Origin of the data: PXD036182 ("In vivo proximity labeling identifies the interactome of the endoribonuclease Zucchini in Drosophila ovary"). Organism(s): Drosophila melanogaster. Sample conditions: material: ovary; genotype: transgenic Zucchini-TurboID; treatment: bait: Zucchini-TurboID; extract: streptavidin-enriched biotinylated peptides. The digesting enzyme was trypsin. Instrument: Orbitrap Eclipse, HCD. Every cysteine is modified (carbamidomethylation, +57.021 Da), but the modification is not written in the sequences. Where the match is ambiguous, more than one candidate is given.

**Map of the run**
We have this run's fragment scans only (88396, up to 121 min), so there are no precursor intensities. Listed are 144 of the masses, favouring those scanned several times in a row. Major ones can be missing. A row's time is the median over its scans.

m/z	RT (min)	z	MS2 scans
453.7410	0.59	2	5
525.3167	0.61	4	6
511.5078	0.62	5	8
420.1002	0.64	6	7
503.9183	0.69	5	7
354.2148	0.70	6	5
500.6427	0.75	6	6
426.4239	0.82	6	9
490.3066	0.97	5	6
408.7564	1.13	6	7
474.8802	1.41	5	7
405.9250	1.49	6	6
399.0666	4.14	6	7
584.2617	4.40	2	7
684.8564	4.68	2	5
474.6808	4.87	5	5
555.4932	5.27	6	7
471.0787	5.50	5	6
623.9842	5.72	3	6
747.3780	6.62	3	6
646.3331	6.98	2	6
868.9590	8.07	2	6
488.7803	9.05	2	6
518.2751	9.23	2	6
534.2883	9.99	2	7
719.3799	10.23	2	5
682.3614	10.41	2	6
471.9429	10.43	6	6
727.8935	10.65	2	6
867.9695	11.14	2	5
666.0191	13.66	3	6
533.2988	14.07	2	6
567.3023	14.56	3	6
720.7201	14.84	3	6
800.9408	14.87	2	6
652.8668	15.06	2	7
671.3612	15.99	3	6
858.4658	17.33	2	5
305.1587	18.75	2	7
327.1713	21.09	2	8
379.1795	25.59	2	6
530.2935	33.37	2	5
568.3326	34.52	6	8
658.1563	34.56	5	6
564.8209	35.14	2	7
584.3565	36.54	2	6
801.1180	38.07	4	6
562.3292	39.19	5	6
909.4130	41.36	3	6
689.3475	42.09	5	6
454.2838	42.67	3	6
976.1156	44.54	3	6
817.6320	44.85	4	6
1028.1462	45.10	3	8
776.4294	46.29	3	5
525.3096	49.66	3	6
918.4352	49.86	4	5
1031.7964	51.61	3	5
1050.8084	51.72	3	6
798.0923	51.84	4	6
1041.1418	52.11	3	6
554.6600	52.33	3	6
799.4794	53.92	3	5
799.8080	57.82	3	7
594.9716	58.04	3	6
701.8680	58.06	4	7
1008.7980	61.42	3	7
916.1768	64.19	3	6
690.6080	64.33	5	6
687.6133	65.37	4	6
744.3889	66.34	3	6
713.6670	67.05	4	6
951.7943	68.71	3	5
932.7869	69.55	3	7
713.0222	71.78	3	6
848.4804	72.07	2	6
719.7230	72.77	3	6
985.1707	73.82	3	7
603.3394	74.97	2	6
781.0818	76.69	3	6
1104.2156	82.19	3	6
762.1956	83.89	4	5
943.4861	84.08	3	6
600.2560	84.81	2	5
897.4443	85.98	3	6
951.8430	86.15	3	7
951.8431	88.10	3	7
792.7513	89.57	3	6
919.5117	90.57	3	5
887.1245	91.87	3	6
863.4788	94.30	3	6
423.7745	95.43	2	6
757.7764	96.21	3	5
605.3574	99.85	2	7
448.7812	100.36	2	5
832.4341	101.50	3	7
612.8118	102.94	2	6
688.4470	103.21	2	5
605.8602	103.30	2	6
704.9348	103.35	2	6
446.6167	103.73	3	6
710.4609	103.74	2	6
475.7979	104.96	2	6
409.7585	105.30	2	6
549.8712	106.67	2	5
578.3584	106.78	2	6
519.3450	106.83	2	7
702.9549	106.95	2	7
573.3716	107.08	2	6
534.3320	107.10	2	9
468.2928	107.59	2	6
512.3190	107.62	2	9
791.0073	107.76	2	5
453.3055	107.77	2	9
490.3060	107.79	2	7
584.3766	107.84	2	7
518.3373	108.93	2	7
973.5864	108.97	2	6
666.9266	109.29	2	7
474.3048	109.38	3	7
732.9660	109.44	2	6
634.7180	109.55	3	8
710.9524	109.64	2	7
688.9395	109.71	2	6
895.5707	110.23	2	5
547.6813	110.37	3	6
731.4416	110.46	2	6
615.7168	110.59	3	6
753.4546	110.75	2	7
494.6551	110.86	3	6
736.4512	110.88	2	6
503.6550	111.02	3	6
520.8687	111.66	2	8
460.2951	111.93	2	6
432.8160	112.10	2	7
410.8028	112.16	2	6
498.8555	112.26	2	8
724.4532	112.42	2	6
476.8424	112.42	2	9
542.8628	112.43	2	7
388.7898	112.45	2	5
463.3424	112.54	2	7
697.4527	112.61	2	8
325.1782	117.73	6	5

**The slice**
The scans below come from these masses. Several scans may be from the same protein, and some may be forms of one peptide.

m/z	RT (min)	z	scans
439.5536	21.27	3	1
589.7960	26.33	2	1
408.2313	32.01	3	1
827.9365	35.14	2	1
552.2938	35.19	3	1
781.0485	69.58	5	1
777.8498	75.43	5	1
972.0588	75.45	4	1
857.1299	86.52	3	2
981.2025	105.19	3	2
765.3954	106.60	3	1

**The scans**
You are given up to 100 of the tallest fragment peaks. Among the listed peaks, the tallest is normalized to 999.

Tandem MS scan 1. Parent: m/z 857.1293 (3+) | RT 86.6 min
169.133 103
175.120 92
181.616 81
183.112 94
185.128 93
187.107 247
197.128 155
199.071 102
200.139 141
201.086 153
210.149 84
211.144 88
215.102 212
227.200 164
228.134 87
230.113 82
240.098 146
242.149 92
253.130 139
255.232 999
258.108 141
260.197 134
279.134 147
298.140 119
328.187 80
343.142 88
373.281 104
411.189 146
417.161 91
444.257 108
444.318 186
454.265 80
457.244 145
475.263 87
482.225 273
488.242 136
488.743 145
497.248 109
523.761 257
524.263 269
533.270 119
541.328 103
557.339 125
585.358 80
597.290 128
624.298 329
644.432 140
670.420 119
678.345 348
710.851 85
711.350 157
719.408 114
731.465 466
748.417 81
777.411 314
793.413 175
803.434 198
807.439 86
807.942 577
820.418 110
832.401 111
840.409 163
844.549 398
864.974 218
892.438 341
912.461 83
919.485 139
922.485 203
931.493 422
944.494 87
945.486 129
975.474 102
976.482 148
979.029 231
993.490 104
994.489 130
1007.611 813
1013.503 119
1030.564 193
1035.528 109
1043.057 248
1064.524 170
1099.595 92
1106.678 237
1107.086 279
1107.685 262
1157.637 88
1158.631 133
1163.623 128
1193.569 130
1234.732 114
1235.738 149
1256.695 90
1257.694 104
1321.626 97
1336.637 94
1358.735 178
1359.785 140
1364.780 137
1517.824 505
Fragment matches: 260.197 is y2; 373.281 is y3; 444.318 is y4; 644.432 is y6; 731.465 is y7; 844.549 is y8; 1007.611 is y9; 1106.678 is y10; 1234.732 is y11; 624.298 is b7; 820.418 is b9; 919.485 is b10; 1107.685 is y10+i; 1235.738 is y11+i
First choice: AAPPTDAPVVDTAEQVYISSLALLK
Certainty: 99%

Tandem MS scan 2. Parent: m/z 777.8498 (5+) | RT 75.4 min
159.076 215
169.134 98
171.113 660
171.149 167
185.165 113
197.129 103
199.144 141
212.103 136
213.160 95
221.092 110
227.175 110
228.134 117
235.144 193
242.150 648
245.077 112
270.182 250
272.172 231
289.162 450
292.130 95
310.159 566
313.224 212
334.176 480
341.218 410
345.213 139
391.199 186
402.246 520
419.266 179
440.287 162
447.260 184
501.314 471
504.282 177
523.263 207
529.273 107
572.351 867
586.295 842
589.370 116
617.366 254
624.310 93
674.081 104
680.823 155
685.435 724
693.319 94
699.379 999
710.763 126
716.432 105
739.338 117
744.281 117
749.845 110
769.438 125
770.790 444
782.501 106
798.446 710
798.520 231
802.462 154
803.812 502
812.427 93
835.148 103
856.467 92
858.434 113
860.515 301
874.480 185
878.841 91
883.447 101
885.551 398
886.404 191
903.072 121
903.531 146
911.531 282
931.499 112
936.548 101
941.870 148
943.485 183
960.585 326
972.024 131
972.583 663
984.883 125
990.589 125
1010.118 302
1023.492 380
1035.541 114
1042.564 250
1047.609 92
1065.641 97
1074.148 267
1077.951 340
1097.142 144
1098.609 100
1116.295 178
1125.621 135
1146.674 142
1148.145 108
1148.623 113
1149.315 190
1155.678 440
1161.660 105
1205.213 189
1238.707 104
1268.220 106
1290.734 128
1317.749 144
Fragment matches: 272.172 is y2; 529.273 is y4; 586.295 is y5; 699.379 is y6; 798.446 is y7; 911.531 is y8; 1042.564 is y9; 1098.609 is y19^2; 1148.145 is y20^2; 1077.951 is y29^3; 1116.295 is y30^3; 1149.315 is y31^3; 171.113 is b2; 242.150 is b3; 341.218 is b4; 440.287 is b5; 1146.674 is b22^2; 447.260 is y8-H2O^2; 1161.660 is b12-NH3; 313.224 is a4; 270.182 is internal VAV
First choice: AVAVVVDPIQSVKGKVVIDAFRLINPNMLVLGQEPR
Certainty: 90%

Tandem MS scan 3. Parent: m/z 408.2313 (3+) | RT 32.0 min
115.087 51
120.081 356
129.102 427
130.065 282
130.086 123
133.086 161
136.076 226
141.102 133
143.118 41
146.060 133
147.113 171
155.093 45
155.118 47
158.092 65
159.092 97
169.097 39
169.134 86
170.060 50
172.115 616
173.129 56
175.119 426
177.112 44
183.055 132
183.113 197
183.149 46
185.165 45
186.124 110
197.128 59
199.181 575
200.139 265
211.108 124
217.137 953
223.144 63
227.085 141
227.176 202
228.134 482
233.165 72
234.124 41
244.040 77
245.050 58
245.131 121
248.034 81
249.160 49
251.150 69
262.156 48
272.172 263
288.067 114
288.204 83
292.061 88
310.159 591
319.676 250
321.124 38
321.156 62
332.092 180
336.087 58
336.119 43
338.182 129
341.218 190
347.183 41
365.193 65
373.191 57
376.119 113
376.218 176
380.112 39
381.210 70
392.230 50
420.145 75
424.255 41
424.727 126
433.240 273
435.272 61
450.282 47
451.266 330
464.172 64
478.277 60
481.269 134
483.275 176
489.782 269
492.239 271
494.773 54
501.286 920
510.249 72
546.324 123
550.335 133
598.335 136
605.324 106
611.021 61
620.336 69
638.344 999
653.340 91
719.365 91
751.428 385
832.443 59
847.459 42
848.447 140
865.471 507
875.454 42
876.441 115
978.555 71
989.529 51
Fragment matches: 147.113 is y1; 501.286 is y2; 638.344 is y3; 319.676 is y3^2; 751.428 is y4; 376.218 is y4^2; 865.471 is y5; 433.240 is y5^2; 978.555 is y6; 489.782 is y6^2; 546.324 is y7^2; 245.131 is b2; 129.102 is y1-H2O; 130.086 is y1-NH3; 483.275 is y2-H2O; 620.336 is y3-H2O; 848.447 is y5-NH3; 424.727 is y5-NH3^2; 481.269 is y6-NH3^2; 217.137 is a2; 341.218 is internal LLN; 365.193 is internal NLH; 478.277 is internal LNLH; 605.324 is internal LHK[Biotin]; 719.365 is internal NLHK[Biotin]
First choice: MLLNLHK[Biotin]K
Certainty: 90%

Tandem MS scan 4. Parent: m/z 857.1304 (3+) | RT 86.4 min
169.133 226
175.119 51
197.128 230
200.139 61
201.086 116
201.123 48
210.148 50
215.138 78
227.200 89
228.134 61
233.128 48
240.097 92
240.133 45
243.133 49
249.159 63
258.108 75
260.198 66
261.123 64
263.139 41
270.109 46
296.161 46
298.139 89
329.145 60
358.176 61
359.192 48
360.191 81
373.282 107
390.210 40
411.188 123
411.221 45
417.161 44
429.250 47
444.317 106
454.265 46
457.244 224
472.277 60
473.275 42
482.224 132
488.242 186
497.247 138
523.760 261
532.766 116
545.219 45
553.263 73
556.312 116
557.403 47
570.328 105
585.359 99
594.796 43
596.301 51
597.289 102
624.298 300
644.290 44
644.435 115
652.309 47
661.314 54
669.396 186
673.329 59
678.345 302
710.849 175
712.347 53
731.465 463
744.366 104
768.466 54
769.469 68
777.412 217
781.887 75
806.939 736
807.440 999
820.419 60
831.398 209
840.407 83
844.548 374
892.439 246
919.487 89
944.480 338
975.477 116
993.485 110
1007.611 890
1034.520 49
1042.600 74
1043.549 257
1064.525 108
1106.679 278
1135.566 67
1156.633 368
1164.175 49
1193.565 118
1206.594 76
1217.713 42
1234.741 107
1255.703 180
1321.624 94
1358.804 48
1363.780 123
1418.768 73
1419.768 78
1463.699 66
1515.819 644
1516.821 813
The same precursor as scan 1 and at about the same time. Shared peaks include scan 1's y3, y4, y6, y7, y8, y9, y10 and y11.
Fragment matches: 260.198 is y2; 373.282 is y3; 444.317 is y4; 557.403 is y5; 644.435 is y6; 731.465 is y7; 844.548 is y8; 1007.611 is y9; 1106.679 is y10; 1234.741 is y11; 1363.780 is y12; 240.133 is b3; 553.263 is b6; 624.298 is b7; 820.419 is b9; 919.487 is b10; 1034.520 is b11; 1135.566 is b12; 1206.594 is b13; 1463.699 is b15; 1217.713 is y11-NH3; 1156.633 is y22-H2O^2; 596.301 is a7; 296.161 is internal PPT; 329.145 is internal AEQ; 359.192 is internal SSLA; 411.188 is internal PPTD; 411.221 is internal PVVD; 417.161 is internal DTAE; 482.224 is internal PPTDA
First choice: AAPPTDAPVVDTAEQVYISSLALLK
Certainty: 99%

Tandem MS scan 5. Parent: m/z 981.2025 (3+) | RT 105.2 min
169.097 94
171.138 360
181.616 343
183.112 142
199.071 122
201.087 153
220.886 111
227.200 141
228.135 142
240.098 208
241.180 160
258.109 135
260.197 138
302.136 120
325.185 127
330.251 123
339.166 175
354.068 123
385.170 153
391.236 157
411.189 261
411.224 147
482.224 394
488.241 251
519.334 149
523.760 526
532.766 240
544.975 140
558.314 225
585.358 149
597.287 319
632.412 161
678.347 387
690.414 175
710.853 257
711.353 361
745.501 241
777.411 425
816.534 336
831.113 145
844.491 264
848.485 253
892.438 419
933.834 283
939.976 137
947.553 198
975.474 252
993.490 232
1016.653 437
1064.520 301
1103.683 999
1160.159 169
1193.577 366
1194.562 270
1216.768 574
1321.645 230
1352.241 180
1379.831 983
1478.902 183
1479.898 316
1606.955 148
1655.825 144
Compared with scan 4, the neutral mass is about 372.22 Da heavier. Shared peaks include that scan's y2. Moved by the same mass: scan 4's y3 to 745.501 (y6 here), y4 to 816.534 (y7 here), y6 to 1016.653 (y9 here), y7 to 1103.683 (y10 here), y8 to 1216.768 (y11 here).
Fragment matches: 260.197 is y2; 391.236 is y3; 519.334 is y4; 632.412 is y5; 745.501 is y6; 816.534 is y7; 1016.653 is y9; 1103.683 is y10; 1216.768 is y11; 1379.831 is y12; 690.414 is y12^2; 1478.902 is y13; 1606.955 is y14; 302.136 is internal TAE; 385.170 is internal PTDA; 411.189 is internal PPTD; 411.224 is internal PVVD; 482.224 is internal PPTDA; 1479.898 is y13+i
First choice: AAPPTDAPVVDTAEQVYISSLALLKMLK
Certainty: 90%

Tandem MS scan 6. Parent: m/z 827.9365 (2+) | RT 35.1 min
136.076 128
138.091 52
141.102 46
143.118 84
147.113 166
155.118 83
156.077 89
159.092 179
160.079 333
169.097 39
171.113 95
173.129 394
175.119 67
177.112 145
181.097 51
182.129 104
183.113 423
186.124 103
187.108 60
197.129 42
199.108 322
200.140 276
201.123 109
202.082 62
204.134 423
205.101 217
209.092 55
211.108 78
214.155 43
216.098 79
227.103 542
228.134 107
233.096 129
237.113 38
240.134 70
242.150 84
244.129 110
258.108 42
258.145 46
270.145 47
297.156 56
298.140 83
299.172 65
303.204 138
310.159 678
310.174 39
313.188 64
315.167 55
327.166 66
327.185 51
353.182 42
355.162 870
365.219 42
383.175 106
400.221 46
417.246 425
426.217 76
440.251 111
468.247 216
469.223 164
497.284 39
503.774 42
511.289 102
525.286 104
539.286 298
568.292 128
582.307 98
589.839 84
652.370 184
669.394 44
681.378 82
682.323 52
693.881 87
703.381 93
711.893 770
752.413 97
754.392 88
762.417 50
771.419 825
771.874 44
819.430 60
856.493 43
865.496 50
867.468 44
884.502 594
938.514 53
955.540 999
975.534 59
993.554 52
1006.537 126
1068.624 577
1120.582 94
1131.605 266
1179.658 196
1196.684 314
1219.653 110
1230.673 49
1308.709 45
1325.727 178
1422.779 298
Fragment matches: 147.113 is y1; 204.134 is y2; 303.204 is y3; 417.246 is y4; 771.419 is y5; 884.502 is y6; 955.540 is y7; 1068.624 is y8; 1196.684 is y9; 1325.727 is y10; 1422.779 is y11; 711.893 is y11^2; 762.417 is y12^2; 233.096 is b2; 186.124 is y2-H2O; 187.108 is y2-NH3; 400.221 is y4-NH3; 754.392 is y5-NH3; 938.514 is y7-NH3; 1179.658 is y9-NH3; 1308.709 is y10-NH3; 703.381 is y11-NH3^2; 682.323 is b6-H2O; 205.101 is a2; 819.430 is p-NH3^2; 171.113 is internal TP-CO; 181.097 is internal TP-H2O; 199.108 is internal TP; 209.092 is internal PE-H2O; 214.155 is internal QL-CO; 227.103 is internal PE; 242.150 is internal QL; 258.108 is internal EQ; 313.188 is internal QLA; 355.162 is internal PEQ; 468.247 is internal PEQL; 469.223 is internal K[Biotin]N; 539.286 is internal PEQLA; 568.292 is internal K[Biotin]NV; 582.307 is internal IK[Biotin]N; 652.370 is internal PEQLAI; 681.378 is internal IK[Biotin]NV
First choice: MTPEQLAIK[Biotin]NVGK
Certainty: 90%

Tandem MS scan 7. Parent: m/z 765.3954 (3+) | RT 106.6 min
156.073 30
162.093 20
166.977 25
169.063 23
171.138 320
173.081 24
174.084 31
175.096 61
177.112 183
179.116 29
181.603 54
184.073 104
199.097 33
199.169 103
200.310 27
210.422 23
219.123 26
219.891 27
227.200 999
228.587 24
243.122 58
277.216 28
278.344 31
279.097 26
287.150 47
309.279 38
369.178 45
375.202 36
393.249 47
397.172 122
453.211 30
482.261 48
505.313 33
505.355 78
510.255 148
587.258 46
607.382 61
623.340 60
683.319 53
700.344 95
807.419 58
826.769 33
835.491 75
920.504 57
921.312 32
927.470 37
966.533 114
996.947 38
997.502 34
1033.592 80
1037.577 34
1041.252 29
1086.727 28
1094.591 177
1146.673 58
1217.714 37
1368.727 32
Fragment matches: 393.249 is y3; 607.382 is y5; 835.491 is y7; 966.533 is y8; 1037.577 is y9; 1094.591 is y10; 587.258 is b5; 700.344 is b6; 927.470 is b8; 683.319 is b6-NH3
First choice: VMQNNIVQCLGAMLDTIVFK
Certainty: 90%

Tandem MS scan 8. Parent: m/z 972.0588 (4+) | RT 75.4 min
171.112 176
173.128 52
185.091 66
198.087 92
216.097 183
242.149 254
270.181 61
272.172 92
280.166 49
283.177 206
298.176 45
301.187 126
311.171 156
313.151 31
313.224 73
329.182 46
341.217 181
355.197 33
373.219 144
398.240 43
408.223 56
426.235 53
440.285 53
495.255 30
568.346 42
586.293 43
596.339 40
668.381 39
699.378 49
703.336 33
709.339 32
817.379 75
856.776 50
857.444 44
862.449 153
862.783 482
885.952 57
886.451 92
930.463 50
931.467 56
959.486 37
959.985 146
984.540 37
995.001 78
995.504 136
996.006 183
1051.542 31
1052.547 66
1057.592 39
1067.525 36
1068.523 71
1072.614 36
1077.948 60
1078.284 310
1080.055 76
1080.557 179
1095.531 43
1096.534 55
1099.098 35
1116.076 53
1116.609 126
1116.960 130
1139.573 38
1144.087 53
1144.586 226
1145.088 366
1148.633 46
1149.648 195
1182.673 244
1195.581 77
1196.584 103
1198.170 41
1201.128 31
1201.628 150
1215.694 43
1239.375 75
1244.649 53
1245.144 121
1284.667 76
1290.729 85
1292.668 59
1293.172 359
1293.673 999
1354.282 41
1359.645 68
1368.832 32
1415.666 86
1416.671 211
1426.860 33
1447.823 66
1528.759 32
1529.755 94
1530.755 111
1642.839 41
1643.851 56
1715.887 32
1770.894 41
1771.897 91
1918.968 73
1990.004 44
The same neutral mass as scan 2, in a different charge state and at about the same time. Recurring here: that scan's b2, b3, b4, b5, y2, y5, y6 and y29^3.
Fragment matches: 272.172 is y2; 586.293 is y5; 699.378 is y6; 984.540 is y17^2; 1354.282 is y24^2; 1077.948 is y29^3; 171.112 is b2; 242.149 is b3; 341.217 is b4; 440.285 is b5; 313.224 is a4
First choice: AVAVVVDPIQSVKGKVVIDAFRLINPNMLVLGQEPR
Certainty: 90%

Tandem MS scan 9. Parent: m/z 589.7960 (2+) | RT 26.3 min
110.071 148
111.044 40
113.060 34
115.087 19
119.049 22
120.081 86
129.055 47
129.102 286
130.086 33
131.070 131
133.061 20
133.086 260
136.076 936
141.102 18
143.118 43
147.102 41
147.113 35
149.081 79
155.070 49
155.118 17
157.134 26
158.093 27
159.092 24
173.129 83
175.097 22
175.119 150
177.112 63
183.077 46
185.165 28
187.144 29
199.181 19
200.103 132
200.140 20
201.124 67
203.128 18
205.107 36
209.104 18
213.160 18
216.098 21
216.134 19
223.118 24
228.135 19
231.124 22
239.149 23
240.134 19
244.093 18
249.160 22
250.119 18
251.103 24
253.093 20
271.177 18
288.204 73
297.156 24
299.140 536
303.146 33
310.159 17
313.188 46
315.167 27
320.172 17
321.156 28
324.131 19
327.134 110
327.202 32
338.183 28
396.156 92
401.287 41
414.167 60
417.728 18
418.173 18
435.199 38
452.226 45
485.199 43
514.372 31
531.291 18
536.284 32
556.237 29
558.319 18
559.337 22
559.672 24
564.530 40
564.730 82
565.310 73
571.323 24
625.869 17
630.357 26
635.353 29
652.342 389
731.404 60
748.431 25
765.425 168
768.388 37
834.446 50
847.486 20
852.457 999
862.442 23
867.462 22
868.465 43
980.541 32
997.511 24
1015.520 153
Fragment matches: 175.119 is y1; 338.183 is y2; 452.226 is y3; 565.310 is y4; 652.342 is y5; 765.425 is y6; 852.457 is y7; 1015.520 is y8; 327.134 is b2; 414.167 is b3; 158.093 is y1-NH3; 320.172 is y2-H2O; 321.156 is y2-NH3; 435.199 is y3-NH3; 834.446 is y7-H2O; 417.728 is y7-H2O^2; 997.511 is y8-H2O; 396.156 is b3-H2O; 299.140 is a2; 173.129 is internal SI-CO; 200.140 is internal IN-CO; 201.124 is internal SI; 228.135 is internal IN; 251.103 is internal YS; 297.156 is internal SIN-H2O; 315.167 is internal SIN; 136.076 is Y immonium
First choice: YYSISINYR
Certainty: 99%

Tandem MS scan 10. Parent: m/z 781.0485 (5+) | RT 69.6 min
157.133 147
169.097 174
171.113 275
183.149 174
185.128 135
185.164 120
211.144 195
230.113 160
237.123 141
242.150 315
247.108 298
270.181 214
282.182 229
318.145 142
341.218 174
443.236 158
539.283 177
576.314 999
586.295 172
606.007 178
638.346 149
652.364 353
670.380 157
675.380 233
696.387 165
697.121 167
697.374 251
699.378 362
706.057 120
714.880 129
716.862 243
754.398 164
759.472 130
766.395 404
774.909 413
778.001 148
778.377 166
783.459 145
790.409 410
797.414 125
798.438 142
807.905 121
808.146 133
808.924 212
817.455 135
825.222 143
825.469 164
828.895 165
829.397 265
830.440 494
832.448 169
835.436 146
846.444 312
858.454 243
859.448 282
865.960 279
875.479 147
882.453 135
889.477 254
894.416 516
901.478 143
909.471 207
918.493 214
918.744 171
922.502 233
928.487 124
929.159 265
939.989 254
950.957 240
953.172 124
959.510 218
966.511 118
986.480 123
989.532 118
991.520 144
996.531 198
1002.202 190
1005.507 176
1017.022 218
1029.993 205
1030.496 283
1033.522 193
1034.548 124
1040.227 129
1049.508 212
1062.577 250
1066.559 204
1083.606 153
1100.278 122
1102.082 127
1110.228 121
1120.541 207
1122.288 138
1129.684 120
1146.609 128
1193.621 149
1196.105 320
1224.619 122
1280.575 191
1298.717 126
Compared with scan 2, the neutral mass is about 15.99 Da heavier. Shared peaks include that scan's b2, b3, b4, y5, y6 and y7.
Fragment matches: 586.295 is y5; 699.378 is y6; 798.438 is y7; 638.346 is y16^3; 171.113 is b2; 242.150 is b3; 341.218 is b4; 1062.577 is b11-NH3
First choice: AVAVVVDPIQSVKGKVVIDAFRLINPNM[Oxidation]LVLGQEPR
Certainty: 60%
Could also be: anything else, probability 40%

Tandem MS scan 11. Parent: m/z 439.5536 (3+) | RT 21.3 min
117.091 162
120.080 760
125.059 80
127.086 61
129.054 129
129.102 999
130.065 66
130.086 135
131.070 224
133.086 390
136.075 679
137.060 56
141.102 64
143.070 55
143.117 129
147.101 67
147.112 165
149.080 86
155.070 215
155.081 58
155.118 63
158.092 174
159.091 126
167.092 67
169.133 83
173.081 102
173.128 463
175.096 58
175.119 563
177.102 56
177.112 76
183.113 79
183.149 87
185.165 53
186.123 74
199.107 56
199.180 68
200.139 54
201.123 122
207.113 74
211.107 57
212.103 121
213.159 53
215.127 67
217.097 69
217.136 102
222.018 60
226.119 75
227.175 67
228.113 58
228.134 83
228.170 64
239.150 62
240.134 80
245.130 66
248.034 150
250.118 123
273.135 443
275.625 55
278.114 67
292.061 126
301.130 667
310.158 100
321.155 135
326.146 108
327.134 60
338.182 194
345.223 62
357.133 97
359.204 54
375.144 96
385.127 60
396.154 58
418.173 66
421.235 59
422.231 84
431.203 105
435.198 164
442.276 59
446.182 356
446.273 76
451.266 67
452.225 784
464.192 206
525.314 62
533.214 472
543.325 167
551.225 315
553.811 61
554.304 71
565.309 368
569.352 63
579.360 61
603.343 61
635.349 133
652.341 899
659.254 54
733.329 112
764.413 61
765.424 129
Fragment matches: 175.119 is y1; 338.182 is y2; 452.225 is y3; 565.309 is y4; 652.341 is y5; 765.424 is y6; 301.130 is b2; 464.192 is b3; 551.225 is b4; 158.092 is y1-NH3; 321.155 is y2-NH3; 435.198 is y3-NH3; 446.182 is b3-H2O; 533.214 is b4-H2O; 733.329 is b6-H2O; 273.135 is a2; 173.128 is internal SI-CO; 183.113 is internal SI-H2O; 200.139 is internal IN-CO; 201.123 is internal SI; 228.134 is internal IN; 250.118 is internal NY-CO; 278.114 is internal NY; 327.134 is internal YY; 136.075 is Y immonium
First choice: HYYSISINYR picked at isotope +1
Certainty: 99%

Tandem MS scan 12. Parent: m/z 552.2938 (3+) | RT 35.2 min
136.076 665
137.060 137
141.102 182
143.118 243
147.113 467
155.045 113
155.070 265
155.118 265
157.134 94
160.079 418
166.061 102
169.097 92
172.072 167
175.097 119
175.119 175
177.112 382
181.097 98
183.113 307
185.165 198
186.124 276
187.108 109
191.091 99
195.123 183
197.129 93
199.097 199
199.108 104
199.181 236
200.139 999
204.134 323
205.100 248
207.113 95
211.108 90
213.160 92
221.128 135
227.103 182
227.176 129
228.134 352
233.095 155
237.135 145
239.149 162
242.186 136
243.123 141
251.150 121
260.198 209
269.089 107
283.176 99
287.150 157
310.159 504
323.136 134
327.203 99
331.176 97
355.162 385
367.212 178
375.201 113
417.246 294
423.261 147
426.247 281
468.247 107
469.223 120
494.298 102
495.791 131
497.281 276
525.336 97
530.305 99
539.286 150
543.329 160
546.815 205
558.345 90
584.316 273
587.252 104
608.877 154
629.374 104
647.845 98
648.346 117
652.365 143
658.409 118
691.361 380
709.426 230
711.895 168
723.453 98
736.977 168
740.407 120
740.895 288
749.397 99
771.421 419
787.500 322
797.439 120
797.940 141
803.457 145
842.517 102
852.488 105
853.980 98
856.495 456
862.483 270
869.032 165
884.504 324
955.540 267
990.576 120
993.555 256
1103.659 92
Fragment matches: 147.113 is y1; 204.134 is y2; 417.246 is y4; 771.421 is y5; 884.504 is y6; 955.540 is y7; 711.895 is y11^2; 233.095 is b2; 587.252 is b5; 186.124 is y2-H2O; 187.108 is y2-NH3; 205.100 is a2
First choice: MTPEQLAIK[Biotin]NVGK
Certainty: 40%
Could also be: anything else, probability 60%

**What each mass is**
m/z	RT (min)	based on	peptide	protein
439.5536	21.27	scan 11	HYYSISINYR picked at isotope +1	Rpn11
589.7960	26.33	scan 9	YYSISINYR	Rpn11
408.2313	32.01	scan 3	MLLNLHK[Biotin]K	Rpn11
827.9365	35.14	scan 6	MTPEQLAIK[Biotin]NVGK	Rpn11
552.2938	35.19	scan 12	MTPEQLAIK[Biotin]NVGK (only a guess)	Rpn11, if the peptide is right
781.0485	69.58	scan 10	AVAVVVDPIQSVKGKVVIDAFRLINPNM[Oxidation]LVLGQEPR (uncertain)	Rpn11, if the peptide is right
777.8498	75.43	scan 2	AVAVVVDPIQSVKGKVVIDAFRLINPNMLVLGQEPR	Rpn11
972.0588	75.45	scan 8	AVAVVVDPIQSVKGKVVIDAFRLINPNMLVLGQEPR	Rpn11
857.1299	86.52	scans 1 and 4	AAPPTDAPVVDTAEQVYISSLALLK	Rpn11
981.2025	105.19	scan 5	AAPPTDAPVVDTAEQVYISSLALLKMLK	Rpn11
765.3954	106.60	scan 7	VMQNNIVQCLGAMLDTIVFK	Rpn11

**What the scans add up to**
- Scans 1, 2, 3, 4, 5, 6, 7, 8, 9 and 11: 8 peptides of 26S proteasome non-ATPase regulatory subunit 14 (Rpn11, Q9V3H2). These scans cover residues 14-41, 138-173, 197-206, 214-221, 263-275 and 289-308 of its 308 residues. Scans 10 and 12 may belong here too.